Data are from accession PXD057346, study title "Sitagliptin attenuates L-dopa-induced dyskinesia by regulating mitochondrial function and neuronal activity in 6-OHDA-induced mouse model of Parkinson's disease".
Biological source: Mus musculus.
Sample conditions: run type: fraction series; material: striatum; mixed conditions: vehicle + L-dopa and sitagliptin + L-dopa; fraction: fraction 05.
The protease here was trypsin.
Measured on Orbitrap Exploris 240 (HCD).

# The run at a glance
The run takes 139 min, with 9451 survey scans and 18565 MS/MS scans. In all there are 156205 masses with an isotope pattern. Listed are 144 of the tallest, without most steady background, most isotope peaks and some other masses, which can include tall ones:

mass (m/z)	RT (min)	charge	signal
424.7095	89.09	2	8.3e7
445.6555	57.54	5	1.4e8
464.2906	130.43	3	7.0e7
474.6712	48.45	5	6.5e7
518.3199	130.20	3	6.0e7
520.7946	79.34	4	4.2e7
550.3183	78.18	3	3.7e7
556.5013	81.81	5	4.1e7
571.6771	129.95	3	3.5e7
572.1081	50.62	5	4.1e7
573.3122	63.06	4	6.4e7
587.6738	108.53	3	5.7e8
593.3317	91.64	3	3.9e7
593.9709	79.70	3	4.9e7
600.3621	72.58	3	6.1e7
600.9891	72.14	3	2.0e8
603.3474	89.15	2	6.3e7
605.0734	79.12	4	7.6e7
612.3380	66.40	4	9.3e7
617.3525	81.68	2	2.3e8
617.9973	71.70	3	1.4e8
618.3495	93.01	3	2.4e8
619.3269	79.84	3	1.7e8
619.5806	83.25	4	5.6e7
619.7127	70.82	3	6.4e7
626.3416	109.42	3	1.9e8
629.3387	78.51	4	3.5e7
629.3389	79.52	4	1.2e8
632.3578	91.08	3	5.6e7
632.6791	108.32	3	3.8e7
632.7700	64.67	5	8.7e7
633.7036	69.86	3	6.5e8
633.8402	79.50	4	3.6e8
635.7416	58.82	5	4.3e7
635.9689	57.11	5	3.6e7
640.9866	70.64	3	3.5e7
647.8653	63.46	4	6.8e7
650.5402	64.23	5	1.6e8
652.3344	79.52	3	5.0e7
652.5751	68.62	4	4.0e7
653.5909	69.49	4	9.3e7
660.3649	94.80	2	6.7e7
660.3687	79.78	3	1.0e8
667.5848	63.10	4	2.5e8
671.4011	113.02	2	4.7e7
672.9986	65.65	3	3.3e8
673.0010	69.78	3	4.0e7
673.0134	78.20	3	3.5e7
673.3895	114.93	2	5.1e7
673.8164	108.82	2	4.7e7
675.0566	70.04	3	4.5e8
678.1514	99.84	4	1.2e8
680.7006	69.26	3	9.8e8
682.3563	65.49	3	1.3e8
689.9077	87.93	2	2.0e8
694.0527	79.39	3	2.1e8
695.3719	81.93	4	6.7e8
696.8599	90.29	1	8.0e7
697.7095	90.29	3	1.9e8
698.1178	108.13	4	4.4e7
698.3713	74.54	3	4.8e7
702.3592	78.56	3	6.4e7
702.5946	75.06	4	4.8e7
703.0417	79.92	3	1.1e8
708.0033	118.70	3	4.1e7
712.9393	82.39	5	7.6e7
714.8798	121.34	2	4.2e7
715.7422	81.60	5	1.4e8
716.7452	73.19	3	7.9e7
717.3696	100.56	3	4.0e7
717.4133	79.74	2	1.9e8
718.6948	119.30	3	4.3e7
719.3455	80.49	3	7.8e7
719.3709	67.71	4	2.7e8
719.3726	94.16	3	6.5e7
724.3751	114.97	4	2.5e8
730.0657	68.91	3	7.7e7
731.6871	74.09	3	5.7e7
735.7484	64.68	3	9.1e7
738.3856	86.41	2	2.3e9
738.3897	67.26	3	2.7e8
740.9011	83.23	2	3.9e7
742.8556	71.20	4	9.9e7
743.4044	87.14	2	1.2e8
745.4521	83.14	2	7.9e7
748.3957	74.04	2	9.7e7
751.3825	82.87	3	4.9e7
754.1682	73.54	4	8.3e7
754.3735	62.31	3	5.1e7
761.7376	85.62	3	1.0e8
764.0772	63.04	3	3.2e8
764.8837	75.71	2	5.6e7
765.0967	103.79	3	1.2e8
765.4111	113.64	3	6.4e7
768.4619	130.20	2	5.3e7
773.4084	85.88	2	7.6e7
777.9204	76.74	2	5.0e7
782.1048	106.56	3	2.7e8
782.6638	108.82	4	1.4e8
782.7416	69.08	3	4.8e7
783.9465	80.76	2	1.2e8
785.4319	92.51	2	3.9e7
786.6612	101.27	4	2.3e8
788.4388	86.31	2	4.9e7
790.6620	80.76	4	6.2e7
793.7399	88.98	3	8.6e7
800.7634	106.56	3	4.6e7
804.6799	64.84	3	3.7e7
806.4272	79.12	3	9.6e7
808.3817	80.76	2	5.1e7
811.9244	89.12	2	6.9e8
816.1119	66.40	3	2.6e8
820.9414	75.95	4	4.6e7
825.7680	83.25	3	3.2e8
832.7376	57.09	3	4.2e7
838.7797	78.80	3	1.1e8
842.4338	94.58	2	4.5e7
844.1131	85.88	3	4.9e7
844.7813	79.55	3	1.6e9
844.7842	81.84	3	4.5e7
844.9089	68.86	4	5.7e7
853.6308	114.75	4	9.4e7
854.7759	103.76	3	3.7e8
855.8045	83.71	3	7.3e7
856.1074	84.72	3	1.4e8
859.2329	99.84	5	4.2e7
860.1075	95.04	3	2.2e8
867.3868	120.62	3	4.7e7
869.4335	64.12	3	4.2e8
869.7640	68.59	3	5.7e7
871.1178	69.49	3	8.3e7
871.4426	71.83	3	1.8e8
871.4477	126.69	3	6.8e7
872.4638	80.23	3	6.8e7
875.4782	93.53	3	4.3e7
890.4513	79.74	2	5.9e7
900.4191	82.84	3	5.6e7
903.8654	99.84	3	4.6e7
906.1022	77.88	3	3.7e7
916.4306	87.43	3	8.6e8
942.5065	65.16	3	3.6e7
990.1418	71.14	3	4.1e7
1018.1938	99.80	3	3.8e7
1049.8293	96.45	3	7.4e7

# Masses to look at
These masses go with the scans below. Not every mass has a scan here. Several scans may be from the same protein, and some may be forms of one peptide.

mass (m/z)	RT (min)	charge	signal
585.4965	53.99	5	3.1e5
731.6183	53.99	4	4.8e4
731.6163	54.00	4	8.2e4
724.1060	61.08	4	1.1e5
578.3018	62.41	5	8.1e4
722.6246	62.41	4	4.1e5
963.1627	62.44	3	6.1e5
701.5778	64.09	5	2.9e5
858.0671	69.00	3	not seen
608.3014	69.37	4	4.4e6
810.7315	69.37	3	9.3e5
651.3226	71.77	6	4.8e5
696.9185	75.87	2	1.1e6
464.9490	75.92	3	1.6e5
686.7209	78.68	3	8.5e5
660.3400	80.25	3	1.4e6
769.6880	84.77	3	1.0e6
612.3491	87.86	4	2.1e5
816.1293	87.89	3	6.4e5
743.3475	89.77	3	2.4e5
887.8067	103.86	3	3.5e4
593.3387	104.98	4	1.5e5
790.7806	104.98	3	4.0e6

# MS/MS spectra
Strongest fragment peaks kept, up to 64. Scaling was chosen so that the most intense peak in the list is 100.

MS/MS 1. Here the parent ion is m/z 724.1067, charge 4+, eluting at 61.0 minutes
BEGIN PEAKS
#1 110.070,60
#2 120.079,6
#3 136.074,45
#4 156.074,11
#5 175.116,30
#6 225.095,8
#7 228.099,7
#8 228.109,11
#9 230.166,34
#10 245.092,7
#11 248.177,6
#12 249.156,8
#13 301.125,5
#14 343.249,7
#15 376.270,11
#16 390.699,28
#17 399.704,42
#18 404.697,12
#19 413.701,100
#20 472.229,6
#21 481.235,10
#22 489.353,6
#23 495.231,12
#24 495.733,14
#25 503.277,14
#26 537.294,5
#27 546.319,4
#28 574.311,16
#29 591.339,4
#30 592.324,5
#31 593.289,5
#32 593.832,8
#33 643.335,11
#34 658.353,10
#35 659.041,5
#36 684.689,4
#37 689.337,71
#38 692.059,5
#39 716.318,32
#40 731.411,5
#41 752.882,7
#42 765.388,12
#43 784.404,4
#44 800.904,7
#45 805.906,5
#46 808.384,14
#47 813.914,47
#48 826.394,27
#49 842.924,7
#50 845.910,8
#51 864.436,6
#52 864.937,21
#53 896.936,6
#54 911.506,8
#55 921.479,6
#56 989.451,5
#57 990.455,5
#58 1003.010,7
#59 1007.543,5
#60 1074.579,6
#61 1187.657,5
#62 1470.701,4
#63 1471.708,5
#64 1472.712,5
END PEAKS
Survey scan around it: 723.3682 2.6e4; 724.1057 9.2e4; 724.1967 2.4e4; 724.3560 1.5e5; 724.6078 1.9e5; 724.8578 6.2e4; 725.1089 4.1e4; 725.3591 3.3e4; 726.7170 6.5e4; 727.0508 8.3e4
Marked peaks: y1 +R (175.116) | y7 (716.318) | y8^2 +K[TMT6plex] (537.294) | y9^2 +L (593.832) | y10^2 +E (658.353) | y13^2 +PMM[Oxidation] (845.910) | b1 +[TMT6plex]-I (343.249) | b2 +C[Carbamidomethyl] (503.277) | b3 +A (574.311) | b4 +N[Deamidated] (689.337) | b5 +H (826.394) | b5^2 (413.701) | b6 +Y (989.451) | b6^2 (495.231) | y13-CH4SO^2 (813.914) | b5-H2O (808.384) | b5-H2O^2 (404.697) | b8-H2O^2 (593.289) | a3 (546.319) | int HY (301.125) | immonium H (110.070) | immonium Y (136.074) | intact tag (230.166) | b6^2 M+1 (495.733) | b6 M+1 (990.455)
Peptide call: [TMT6plex]-IC[Carbamidomethyl]AN[Deamidated]HYITPMM[Oxidation]ELK[TMT6plex]PNAGSDR
P(correct): 0.55
Other contenders: [TMT6plex]-IC[Carbamidomethyl]AN[Deamidated]HYITPM[Oxidation]MELK[TMT6plex]PNAGSDR (0.45)
The fragments leave the site open.
Source protein: Ran-specific GTPase-activating protein (Ranbp1, P34022)

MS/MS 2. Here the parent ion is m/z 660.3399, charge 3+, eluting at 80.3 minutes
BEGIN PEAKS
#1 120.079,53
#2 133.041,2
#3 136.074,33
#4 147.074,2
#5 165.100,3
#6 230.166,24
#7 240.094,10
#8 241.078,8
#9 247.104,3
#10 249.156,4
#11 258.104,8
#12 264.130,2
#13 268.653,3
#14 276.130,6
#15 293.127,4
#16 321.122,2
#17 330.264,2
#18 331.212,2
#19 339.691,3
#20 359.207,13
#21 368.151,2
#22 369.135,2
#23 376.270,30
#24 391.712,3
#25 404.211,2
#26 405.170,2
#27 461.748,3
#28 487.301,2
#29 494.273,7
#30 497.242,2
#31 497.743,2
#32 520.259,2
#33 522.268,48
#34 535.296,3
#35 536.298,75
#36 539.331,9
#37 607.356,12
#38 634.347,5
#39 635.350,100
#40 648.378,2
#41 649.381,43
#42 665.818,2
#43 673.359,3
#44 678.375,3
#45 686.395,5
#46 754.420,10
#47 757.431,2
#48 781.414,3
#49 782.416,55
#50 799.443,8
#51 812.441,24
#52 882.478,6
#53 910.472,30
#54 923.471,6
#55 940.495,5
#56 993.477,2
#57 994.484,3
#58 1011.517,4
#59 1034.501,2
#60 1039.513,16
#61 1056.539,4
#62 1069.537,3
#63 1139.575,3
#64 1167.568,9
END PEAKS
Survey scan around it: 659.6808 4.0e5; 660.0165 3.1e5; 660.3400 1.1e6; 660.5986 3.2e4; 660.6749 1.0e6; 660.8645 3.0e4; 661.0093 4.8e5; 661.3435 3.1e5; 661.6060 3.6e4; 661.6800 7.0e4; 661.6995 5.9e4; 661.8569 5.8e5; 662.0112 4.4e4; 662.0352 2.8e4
Marked peaks: y1 +K[TMT6plex] (376.270) | y2 +C[Carbamidomethyl] (536.298) | y2^2 (268.653) | y3 +L (649.381) | y4 +Y (812.441) | y5 +Q (940.495) | y6 +E (1069.537) | b1 +[TMT6plex]-E (359.207) | b2 +Y (522.268) | b3 +L (635.350) | b4 +F (782.416) | b5 +Q (910.472) | b6 +E (1039.513) | b7 +Q (1167.568) | y5-NH3 (923.471) | a1 (331.212) | a2 (494.273) | a3 (607.356) | a4 (754.420) | a5 (882.478) | a6 (1011.517) | a7 (1139.575) | int QE-H2O (240.094) | int QE (258.104) | int FQ (276.130) | int FQE (405.170) | immonium F (120.079) | immonium C(cam) (133.041) | immonium Y (136.074) | intact tag (230.166)
Peptide call: [TMT6plex]-EYLFQEQYLC[Carbamidomethyl]K[TMT6plex]
P(correct): 0.99
Source protein: Selenocysteine-specific elongation factor (Eefsec, Q9JHW4)

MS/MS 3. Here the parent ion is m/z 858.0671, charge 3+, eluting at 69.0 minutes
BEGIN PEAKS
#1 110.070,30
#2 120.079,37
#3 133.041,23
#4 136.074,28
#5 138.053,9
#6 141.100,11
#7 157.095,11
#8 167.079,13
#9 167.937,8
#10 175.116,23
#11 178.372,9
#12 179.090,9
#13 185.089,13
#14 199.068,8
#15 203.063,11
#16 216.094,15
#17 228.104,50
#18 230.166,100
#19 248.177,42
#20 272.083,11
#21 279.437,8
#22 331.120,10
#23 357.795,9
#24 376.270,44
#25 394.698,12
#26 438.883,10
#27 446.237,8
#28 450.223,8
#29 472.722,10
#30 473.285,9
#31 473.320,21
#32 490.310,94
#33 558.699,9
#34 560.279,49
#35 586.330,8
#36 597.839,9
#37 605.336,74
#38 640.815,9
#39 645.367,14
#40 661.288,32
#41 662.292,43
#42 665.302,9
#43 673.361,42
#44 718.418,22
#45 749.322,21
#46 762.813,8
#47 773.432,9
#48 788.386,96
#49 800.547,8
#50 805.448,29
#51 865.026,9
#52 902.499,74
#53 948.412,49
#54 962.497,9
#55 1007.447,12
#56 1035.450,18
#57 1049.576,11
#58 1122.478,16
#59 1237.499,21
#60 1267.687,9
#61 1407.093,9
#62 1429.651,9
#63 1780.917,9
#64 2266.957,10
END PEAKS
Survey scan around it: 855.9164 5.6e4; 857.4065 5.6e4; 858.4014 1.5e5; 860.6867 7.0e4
Marked peaks: y1 +K[TMT6plex] (376.270) | y2 +N (490.310) | y3 +N[Deamidated] (605.336) | y4 +L (718.418) | y5 +S (805.448) | y6 +P (902.499) | b2 +[TMT6plex]-SE (446.237) | b3 +N (560.279) | b4 +L (673.361) | b5 +D (788.386) | b6 +C[Carbamidomethyl] (948.412) | b7 +S (1035.450) | b8 +S (1122.478) | b9 +D (1237.499) | y2-NH3 (473.285) | a4 (645.367) | a7 (1007.447) | int PS-CO (157.095) | int PS-H2O (167.079) | int PS (185.089) | int SD (203.063) | int SQ (216.094) | int DSQ (331.120) | immonium F (120.079) | immonium C(cam) (133.041) | intact tag (230.166)
Peptide call: [TMT6plex]-SENLDC[Carbamidomethyl]SSDSQAFPSLN[Deamidated]NK[TMT6plex]
P(correct): 0.99
Source protein: Transmembrane protein 87B (Tmem87b, Q8BKU8)

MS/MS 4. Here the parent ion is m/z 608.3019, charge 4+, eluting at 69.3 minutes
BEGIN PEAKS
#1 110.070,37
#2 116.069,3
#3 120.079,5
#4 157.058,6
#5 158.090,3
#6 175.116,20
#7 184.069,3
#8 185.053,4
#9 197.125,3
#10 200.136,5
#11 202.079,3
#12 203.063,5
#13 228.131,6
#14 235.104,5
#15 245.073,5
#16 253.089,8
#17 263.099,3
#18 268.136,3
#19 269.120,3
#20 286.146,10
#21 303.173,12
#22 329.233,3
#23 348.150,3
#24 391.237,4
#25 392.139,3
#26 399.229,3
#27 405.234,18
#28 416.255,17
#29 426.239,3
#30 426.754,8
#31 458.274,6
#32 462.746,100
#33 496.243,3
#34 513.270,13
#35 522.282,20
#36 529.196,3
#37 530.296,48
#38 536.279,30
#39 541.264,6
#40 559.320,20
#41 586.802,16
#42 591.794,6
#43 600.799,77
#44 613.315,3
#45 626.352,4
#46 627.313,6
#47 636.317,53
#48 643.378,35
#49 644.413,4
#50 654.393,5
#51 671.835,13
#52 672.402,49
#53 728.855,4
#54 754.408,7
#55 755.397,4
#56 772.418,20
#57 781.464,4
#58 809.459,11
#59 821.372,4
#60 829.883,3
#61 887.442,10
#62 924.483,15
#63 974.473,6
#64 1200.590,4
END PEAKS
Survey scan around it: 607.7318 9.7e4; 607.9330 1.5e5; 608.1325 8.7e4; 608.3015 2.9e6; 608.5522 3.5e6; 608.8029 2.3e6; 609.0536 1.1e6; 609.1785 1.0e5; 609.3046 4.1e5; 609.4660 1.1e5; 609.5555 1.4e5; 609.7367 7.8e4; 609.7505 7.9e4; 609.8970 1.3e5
Marked peaks: y1 +R (175.116) | y2 +Q (303.173) | y3 +L (416.255) | y4 +N (530.296) | y5 +L (643.378) | y6 +E (772.418) | y7 +D (887.442) | y8 +S (974.473) | b1 +[TMT6plex]-V (329.233) | b2 +E (458.274) | b3 +T (559.320) | b4 +L (672.402) | b5 +H (809.459) | b5^2 (405.234) | b6 +D (924.483) | b6^2 (462.746) | b7^2 +F (536.279) | b8 +E (1200.590) | b8^2 (600.799) | b9^2 +A (636.317) | b10^2 +A (671.835) | b11^2 +N (728.855) | b13^2 +SD (829.883) | y1-NH3 (158.090) | y2-NH3 (286.146) | y3-NH3 (399.229) | y4-NH3 (513.270) | y5-NH3 (626.352) | y6-H2O (754.408) | y6-NH3 (755.397) | b4-H2O (654.393) | b8-H2O^2 (591.794) | b9-H2O^2 (627.313) | b13-NH3^2 (821.372) | a5 (781.464) | int NS-H2O (184.069) | int SD-H2O (185.053) | int LN-CO (200.136) | int NS (202.079) | int SD (203.063) | int LN (228.131) | int DF-CO (235.104) | int DE (245.073) | int HD (253.089) | int DF (263.099) | int FEA (348.150) | int DFE (392.139) | int HDFE (529.196) | immonium H (110.070) | immonium F (120.079)
Peptide call: [TMT6plex]-VETLHDFEAANSDELNLQR
P(correct): 0.99
Source protein: Amphiphysin (Amph, Q7TQF7)

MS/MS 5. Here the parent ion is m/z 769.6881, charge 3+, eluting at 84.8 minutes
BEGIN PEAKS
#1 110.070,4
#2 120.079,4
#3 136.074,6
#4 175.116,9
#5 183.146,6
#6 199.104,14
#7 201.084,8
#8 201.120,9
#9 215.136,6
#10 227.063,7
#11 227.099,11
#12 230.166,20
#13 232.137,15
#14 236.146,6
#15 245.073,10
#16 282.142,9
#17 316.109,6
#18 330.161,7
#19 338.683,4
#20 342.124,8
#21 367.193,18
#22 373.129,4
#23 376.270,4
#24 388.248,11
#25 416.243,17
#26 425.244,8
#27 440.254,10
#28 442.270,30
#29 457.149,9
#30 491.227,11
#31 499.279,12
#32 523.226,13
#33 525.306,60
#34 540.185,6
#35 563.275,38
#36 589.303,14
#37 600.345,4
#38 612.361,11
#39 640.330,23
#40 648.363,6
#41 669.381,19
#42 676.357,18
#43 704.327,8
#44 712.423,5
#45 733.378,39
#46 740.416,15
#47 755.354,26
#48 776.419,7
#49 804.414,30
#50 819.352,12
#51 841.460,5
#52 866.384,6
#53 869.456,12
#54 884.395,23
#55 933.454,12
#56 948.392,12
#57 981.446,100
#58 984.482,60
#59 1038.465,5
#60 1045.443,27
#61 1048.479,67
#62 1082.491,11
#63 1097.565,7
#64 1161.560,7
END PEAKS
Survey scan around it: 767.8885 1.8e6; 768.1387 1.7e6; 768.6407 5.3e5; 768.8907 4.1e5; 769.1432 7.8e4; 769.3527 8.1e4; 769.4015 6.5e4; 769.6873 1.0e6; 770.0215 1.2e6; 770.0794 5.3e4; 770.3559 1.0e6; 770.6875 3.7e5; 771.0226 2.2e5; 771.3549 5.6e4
Marked peaks: y1 +R (175.116) | y2 +G (232.137) | y4 +PI (442.270) | y5 +M[Oxidation] (589.303) | y6 +D (704.327) | y7 +D (819.352) | y8 +E (948.392) | y9 +P (1045.443) | y9^2 (523.226) | b1 +[TMT6plex]-W (416.243) | b2 +M[Oxidation] (563.275) | b3 +L (676.357) | b4 +G (733.378) | b5 +A (804.414) | b6 +E (933.454) | b7 +D (1048.479) | b8 +L (1161.560) | y4-NH3 (425.244) | y5-CH4SO (525.306) | y6-CH4SO (640.330) | y7-CH4SO (755.354) | y8-CH4SO (884.395) | y9-CH4SO (981.446) | y9-CH4SO^2 (491.227) | y10-CH4SO (1082.491) | b2-CH4SO (499.279) | b3-CH4SO (612.361) | b4-CH4SO (669.381) | b5-CH4SO (740.416) | b6-CH4SO (869.456) | b7-CH4SO (984.482) | b8-CH4SO (1097.565) | a1 (388.248) | a3 (648.363) | a5 (776.419) | int AED (316.109) | int DLT (330.161) | int PED (342.124) | int GAED (373.129) | int PEDD (457.149) | intact tag (230.166)
Peptide call: [TMT6plex]-WM[Oxidation]LGAEDLTPEDDM[Oxidation]PIGR
P(correct): 0.99
Source protein: Receptor-type tyrosine-protein phosphatase delta (Ptprd, Q64487)

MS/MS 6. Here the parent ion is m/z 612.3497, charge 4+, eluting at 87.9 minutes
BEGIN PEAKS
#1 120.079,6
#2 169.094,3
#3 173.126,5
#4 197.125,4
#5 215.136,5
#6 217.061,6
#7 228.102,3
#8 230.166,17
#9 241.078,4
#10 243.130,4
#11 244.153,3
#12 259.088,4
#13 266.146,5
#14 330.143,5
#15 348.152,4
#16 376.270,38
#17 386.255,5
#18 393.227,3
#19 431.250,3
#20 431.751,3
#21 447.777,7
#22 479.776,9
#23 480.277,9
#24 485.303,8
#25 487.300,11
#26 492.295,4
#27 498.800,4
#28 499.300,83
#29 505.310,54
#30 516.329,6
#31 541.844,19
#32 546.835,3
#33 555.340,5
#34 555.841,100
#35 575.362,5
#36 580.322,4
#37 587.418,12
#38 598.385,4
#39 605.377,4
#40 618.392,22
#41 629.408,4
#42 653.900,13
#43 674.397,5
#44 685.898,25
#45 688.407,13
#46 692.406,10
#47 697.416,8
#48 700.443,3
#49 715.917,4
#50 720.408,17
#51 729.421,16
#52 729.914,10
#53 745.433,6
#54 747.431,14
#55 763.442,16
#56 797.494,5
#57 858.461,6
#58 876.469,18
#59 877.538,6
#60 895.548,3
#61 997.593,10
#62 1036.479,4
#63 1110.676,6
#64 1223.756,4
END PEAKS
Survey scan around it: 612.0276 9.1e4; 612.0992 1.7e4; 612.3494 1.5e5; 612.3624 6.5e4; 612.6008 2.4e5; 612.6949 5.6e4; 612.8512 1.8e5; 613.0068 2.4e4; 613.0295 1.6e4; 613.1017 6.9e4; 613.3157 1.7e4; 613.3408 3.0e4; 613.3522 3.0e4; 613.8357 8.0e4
Marked peaks: y1 +K[TMT6plex] (376.270) | y2 +E (505.310) | y3 +L (618.392) | y4 +E (747.431) | y5 +E (876.469) | b1 +[TMT6plex]-K[TMT6plex] (587.418) | b3^2 +PS (386.255) | b5 +PE (997.593) | b5^2 (499.300) | b6 +I (1110.676) | b6^2 (555.841) | b7 +L (1223.756) | b8^2 +M[Oxidation] (685.898) | b9^2 +S (729.421) | y2-H2O (487.300) | y2-H2O^2 (244.153) | y5-H2O (858.461) | b6-H2O^2 (546.835) | b9-H2O^2 (720.408) | int EI-CO (215.136) | int EE-H2O (241.078) | int EI (243.130) | int EE (259.088) | int LM[Oxidation]S-H2O (330.143) | int LM[Oxidation]S (348.152) | intact tag (230.166)
Peptide call: [TMT6plex]-K[TMT6plex]PSPEILM[Oxidation]SLEELEK[TMT6plex]
P(correct): 0.99
Source protein: Intermembrane lipid transfer protein VPS13A (Vps13a, Q5H8C4)
Probably co-isolated: [TMT6plex]-YVISAIPPALGM[Oxidation]K[TMT6plex] (3+), giving b2 (492.295) | y3 (580.322) | b3 (605.377) | b4 (692.406) | b5 (763.442)

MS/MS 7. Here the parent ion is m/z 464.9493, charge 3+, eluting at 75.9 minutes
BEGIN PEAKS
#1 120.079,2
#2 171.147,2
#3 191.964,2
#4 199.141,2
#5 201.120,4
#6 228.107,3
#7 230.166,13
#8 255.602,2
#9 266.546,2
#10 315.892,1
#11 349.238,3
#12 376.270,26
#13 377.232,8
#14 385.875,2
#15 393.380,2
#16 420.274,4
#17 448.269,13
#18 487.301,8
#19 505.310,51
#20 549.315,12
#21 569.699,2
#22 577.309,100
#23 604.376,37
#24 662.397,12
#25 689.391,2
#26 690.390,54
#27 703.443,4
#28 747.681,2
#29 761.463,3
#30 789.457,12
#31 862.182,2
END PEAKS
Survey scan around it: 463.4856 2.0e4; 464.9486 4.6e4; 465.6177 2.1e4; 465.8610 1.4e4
Marked peaks: y1 +K[TMT6plex] (376.270) | y2 +E (505.310) | y3 +V (604.376) | y4 +V (703.443) | b1 +[TMT6plex]-F (377.232) | b2 +A (448.269) | b3 +E (577.309) | b4 +L (690.390) | b5 +V (789.457) | y2-H2O (487.301) | a1 (349.238) | a2 (420.274) | a3 (549.315) | a4 (662.397) | a5 (761.463) | int VV-CO (171.147) | int VV (199.141) | immonium F (120.079) | intact tag (230.166)
Peptide call: [TMT6plex]-FAELVVEK[TMT6plex]
P(correct): 0.99
Source protein: Protocadherin-19 (Pcdh19, Q80TF3)

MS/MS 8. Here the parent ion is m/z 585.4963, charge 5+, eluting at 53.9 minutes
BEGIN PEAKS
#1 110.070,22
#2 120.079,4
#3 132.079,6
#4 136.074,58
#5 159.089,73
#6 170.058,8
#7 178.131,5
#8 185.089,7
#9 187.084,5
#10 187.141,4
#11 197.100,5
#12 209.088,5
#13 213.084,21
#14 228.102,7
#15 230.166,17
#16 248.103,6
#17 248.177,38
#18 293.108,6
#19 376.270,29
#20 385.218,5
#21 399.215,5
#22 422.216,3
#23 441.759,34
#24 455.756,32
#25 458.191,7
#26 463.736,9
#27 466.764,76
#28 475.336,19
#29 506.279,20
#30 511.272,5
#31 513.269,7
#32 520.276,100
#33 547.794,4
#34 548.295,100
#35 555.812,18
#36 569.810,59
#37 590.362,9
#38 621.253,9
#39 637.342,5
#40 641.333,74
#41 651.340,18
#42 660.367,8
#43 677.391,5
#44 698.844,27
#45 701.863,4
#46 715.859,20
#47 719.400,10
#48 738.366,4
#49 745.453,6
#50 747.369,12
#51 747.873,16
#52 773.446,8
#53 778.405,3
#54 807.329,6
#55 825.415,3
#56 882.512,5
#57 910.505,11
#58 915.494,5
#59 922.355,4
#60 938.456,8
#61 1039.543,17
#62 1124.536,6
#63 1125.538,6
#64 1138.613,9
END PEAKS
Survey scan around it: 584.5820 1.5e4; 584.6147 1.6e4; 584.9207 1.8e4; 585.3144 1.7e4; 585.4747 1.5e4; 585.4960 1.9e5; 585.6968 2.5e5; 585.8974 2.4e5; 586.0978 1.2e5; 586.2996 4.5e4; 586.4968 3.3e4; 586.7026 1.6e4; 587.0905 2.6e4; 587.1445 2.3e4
Marked peaks: y1 +K[TMT6plex] (376.270) | y2 +V (475.336) | y3 +D (590.362) | y4 +E (719.400) | y6^2 +GR (466.764) | y7^2 +Y (548.295) | y8^2 +W (641.333) | y9^2 +D (698.844) | y10^2 +P (747.369) | b4 (660.367) | b5 +L (773.446) | b6 +H (910.505) | b6^2 (455.756) | b7 +E (1039.543) | b7^2 (520.276) | b8 +V (1138.613) | b8^2 (569.810) | b9^2 +Y (651.340) | b10^2 +E (715.859) | y6-NH3 (915.494) | y10-H2O^2 (738.366) | b7-H2O^2 (511.272) | a5 (745.453) | a6 (882.512) | int PD-CO (185.089) | int PD (213.084) | int YE (293.108) | int GRED (458.191) | immonium H (110.070) | immonium Y (136.074) | immonium W (159.089) | intact tag (230.166) | y10^2 M+1 (747.873)
Peptide call: [TMT6plex]-LTESLHEVYEPDWYGREDVK[TMT6plex]
P(correct): 0.99
Source protein: Amphiphysin (Amph, Q7TQF7)

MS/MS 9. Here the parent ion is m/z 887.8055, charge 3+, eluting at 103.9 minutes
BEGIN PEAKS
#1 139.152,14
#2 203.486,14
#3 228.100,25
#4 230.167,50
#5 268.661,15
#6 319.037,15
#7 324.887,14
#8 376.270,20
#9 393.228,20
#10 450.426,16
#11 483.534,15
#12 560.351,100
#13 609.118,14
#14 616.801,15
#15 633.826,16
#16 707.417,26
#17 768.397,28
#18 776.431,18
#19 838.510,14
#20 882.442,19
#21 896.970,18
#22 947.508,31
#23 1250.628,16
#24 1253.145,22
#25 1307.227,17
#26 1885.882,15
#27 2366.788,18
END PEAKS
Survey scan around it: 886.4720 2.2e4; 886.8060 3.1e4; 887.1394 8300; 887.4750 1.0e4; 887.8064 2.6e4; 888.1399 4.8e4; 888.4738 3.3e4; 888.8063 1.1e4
Marked peaks: y1 +K[TMT6plex] (376.270) | y3 +PS (560.351) | y4 +F (707.417) | y11^2 (776.431) | y14^2 +NLD (947.508) | b1 +[TMT6plex]-Y (393.228) | b4 +FLD (768.397) | b5 +N (882.442) | b8^2 +LDR (633.826) | intact tag (230.167)
Peptide call: [TMT6plex]-YFLDNLDRIGQLNYFPSK[TMT6plex]
P(correct): 0.90
Source protein: Guanine nucleotide-binding protein subunit alpha-12 (Gna12, P27600)

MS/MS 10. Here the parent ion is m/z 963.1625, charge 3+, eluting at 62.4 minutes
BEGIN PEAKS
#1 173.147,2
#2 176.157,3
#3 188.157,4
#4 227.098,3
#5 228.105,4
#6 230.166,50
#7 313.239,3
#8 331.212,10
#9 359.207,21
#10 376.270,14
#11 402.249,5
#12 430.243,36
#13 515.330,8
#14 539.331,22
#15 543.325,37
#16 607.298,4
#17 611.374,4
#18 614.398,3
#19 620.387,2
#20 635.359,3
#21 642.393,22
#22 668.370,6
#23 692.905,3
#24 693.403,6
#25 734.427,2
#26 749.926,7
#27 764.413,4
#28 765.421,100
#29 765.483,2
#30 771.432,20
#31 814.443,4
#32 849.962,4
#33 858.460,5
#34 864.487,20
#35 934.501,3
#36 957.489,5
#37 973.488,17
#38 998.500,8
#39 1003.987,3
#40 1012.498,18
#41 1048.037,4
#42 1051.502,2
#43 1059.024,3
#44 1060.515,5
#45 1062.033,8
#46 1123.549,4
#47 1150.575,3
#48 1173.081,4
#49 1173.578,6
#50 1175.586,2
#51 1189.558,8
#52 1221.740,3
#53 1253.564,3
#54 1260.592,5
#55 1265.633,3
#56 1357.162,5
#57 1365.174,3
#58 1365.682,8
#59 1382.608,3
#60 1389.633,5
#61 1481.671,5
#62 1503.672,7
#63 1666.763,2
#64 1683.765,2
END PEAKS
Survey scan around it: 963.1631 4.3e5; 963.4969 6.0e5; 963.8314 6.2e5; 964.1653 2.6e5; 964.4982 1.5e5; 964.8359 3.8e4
Marked peaks: y1 +K[TMT6plex] (376.270) | y2 +Y (539.331) | y3 +E (668.370) | y4 +P (765.421) | y5 +V (864.487) | y6 +K[TMT6plex] (1221.740) | y6^2 (611.374) | y7^2 +Y (692.905) | y8^2 +N (749.926) | y9^2 +E (814.443) | y10^2 +A (849.962) | y14^2 (1059.024) | y15^2 +E (1123.549) | y16^2 +V (1173.081) | b1 +[TMT6plex]-E (359.207) | b2 +A (430.243) | b3 +I (543.325) | b4 +V (642.393) | b5 +E (771.432) | b6 +S (858.460) | b7 +D (973.488) | b8 +S (1060.515) | b9 +E (1189.558) | b10 +A (1260.592) | b11 +E (1389.633) | b12 +N (1503.672) | b14^2 +YK[TMT6plex] (1012.498) | b15^2 +V (1062.033) | b14-NH3^2 (1003.987) | a1 (331.212) | a2 (402.249) | a3 (515.330) | a4 (614.398) | p-NH3^3 (957.489) | int PE (227.098) | int YK[TMT6plex]V (620.387) | int NYK[TMT6plex] (635.359) | int NYK[TMT6plex]V (734.427) | intact tag (230.166) | y16^2 M+1 (1173.578)
Peptide call: [TMT6plex]-EAIVESDSEAENYK[TMT6plex]VPEYK[TMT6plex]
P(correct): 0.99
Source protein: Intermembrane lipid transfer protein VPS13A (Vps13a, Q5H8C4)

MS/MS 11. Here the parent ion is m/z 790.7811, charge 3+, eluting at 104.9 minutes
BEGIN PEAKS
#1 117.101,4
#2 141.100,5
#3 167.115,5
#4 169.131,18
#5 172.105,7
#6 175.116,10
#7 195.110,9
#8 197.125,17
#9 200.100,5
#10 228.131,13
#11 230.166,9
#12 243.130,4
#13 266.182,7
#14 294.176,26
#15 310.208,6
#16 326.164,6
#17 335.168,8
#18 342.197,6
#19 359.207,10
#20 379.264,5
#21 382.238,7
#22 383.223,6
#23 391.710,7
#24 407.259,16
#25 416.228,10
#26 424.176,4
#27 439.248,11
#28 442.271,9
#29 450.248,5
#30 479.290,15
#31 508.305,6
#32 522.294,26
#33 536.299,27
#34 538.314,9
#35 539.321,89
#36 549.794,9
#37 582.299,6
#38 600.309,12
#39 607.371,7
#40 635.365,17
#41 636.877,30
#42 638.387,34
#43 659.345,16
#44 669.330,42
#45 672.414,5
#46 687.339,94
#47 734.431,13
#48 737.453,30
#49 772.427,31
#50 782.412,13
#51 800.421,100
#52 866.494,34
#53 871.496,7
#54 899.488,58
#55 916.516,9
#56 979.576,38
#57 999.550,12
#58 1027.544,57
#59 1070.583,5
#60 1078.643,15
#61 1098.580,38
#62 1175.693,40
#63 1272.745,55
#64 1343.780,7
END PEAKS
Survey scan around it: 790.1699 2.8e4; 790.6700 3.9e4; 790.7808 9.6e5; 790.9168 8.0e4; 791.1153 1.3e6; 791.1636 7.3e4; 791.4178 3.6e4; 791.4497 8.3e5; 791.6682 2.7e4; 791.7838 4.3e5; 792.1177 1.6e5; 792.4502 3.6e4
Marked peaks: y1 +R (175.116) | y4 +PLG (442.271) | y5 +P (539.321) | y6 +V (638.387) | y7 +V (737.453) | y8 +E (866.494) | y9 +L (979.576) | y10 +V (1078.643) | y11 +P (1175.693) | y12 +P (1272.745) | y12^2 (636.877) | y13 +A (1343.780) | b1 +[TMT6plex]-E (359.207) | b2 +G (416.228) | b4 +PS (600.309) | b5 +S (687.339) | b6 +I (800.421) | b7 +V (899.488) | b8 +Q (1027.544) | b9 +A (1098.580) | y5-NH3 (522.294) | b4-H2O (582.299) | b5-H2O (669.330) | b6-H2O (782.412) | a5 (659.345) | a6 (772.427) | a7 (871.496) | a8 (999.550) | a9 (1070.583) | int PP-CO (167.115) | int PV-CO (169.131) | int QA-CO (172.105) | int PP (195.110) | int PV (197.125) | int QA (200.100) | int VQ (228.131) | int LE (243.130) | int PPV (294.176) | int PVL (310.208) | int VLE (342.197) | int PPVL (407.259) | int PVLE (439.248) | int PPVLE (536.299) | int PVLEV (538.314) | int PPVLEV (635.365) | intact tag (230.166)
Peptide call: [TMT6plex]-EGPSSIVQAPPVLEVVPPLGR
P(correct): 0.99
Source protein: Cdc42 effector protein 4 (Cdc42ep4, Q9JM96)

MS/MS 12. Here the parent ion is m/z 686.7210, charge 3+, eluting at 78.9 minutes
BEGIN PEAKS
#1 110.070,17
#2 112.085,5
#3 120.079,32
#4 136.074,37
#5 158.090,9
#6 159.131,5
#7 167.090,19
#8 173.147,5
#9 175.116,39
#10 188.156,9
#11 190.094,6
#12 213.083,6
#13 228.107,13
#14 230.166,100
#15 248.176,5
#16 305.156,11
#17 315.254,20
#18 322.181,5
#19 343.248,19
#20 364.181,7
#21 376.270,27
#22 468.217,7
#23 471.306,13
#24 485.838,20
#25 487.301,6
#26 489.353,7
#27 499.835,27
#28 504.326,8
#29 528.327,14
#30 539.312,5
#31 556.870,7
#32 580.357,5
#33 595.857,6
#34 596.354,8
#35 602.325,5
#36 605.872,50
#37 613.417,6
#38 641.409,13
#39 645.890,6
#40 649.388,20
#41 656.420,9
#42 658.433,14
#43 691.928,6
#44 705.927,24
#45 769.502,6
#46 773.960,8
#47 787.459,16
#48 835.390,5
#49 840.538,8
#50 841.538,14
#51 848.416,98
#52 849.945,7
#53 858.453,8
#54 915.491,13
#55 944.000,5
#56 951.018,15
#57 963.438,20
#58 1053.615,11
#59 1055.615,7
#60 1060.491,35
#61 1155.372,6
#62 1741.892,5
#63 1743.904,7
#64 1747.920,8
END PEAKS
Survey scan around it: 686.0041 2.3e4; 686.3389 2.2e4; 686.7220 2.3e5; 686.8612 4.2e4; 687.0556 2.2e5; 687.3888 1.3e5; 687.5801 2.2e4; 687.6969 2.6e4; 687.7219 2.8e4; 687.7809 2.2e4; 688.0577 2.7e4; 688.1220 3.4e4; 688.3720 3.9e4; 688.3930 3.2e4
Marked peaks: y1 +R (175.116) | y2 +F (322.181) | y6 (848.416) | y7 +N[Deamidated] (963.438) | y8 +P (1060.491) | y12^2 (858.453) | b1 +[TMT6plex]-L (343.248) | b2 +Q (471.306) | b3 +G (528.327) | b4 +L (641.409) | b5^2 +K[TMT6plex] (499.835) | b7^2 +PN[Deamidated] (605.872) | b8^2 +S (649.388) | b9^2 +L (705.927) | b10^2 +Y (787.459) | y1-NH3 (158.090) | y2-NH3 (305.156) | y3-NH3 (468.217) | y12-NH3^2 (849.945) | a1 (315.254) | a4 (613.417) | int PN[Deamidated] (213.083) | int SLY (364.181) | int QGLK[TMT6plex] (656.420) | immonium R-NH3 (112.085) | immonium F (120.079) | immonium Y (136.074) | intact tag (230.166)
Peptide call: [TMT6plex]-LQGLK[TMT6plex]PN[Deamidated]SLYYFR
P(correct): 0.99
Source protein: Receptor-type tyrosine-protein phosphatase delta (Ptprd, Q64487)

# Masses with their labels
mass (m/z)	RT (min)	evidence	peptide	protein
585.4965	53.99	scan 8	[TMT6plex]-LTESLHEVYEPDWYGREDVK[TMT6plex]	Amph
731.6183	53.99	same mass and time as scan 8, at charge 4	[TMT6plex]-LTESLHEVYEPDWYGREDVK[TMT6plex]	Amph
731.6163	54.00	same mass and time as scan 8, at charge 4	[TMT6plex]-LTESLHEVYEPDWYGREDVK[TMT6plex]	Amph
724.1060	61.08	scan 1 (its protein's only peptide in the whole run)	[TMT6plex]-IC[Carbamidomethyl]AN[Deamidated]HYITPMM[Oxidation]ELK[TMT6plex]PNAGSDR (site uncertain)	Ranbp1 (rests on one peptide)
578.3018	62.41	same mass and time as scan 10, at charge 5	[TMT6plex]-EAIVESDSEAENYK[TMT6plex]VPEYK[TMT6plex]	Vps13a
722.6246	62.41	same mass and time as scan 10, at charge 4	[TMT6plex]-EAIVESDSEAENYK[TMT6plex]VPEYK[TMT6plex]	Vps13a
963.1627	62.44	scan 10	[TMT6plex]-EAIVESDSEAENYK[TMT6plex]VPEYK[TMT6plex]	Vps13a
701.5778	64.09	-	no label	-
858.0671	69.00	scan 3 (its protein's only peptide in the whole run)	[TMT6plex]-SENLDC[Carbamidomethyl]SSDSQAFPSLN[Deamidated]NK[TMT6plex]	Tmem87b (rests on one peptide)
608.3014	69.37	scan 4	[TMT6plex]-VETLHDFEAANSDELNLQR	Amph
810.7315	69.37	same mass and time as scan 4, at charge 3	[TMT6plex]-VETLHDFEAANSDELNLQR	Amph
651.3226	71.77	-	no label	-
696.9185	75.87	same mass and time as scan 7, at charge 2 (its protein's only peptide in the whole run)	[TMT6plex]-FAELVVEK[TMT6plex]	Pcdh19 (rests on one peptide)
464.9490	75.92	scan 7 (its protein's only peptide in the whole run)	[TMT6plex]-FAELVVEK[TMT6plex]	Pcdh19 (rests on one peptide)
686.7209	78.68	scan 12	[TMT6plex]-LQGLK[TMT6plex]PN[Deamidated]SLYYFR	Ptprd
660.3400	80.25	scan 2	[TMT6plex]-EYLFQEQYLC[Carbamidomethyl]K[TMT6plex]	Eefsec
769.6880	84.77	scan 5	[TMT6plex]-WM[Oxidation]LGAEDLTPEDDM[Oxidation]PIGR	Ptprd
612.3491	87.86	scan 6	[TMT6plex]-K[TMT6plex]PSPEILM[Oxidation]SLEELEK[TMT6plex]	Vps13a
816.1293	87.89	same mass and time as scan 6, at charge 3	[TMT6plex]-K[TMT6plex]PSPEILM[Oxidation]SLEELEK[TMT6plex]	Vps13a
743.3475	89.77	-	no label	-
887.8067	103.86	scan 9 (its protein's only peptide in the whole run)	[TMT6plex]-YFLDNLDRIGQLNYFPSK[TMT6plex]	Gna12 (rests on one peptide)
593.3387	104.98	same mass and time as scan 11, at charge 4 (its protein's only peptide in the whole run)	[TMT6plex]-EGPSSIVQAPPVLEVVPPLGR	Cdc42ep4 (rests on one peptide)
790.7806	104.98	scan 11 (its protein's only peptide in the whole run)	[TMT6plex]-EGPSSIVQAPPVLEVVPPLGR	Cdc42ep4 (rests on one peptide)

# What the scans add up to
- Scans 4 and 8: 2 peptides of Amphiphysin (Amph, Q7TQF7). These scans cover residues 77-96 and 618-636 of its 686 residues.
- Scans 5 and 12: 2 peptides of Receptor-type tyrosine-protein phosphatase delta (Ptprd, Q64487). These scans cover residues 269-286 and 572-584 of its 1912 residues.
- Scans 6 and 10: 2 peptides of Intermembrane lipid transfer protein VPS13A (Vps13a, Q5H8C4). These scans cover residues 377-391 and 1805-1823 of its 3166 residues.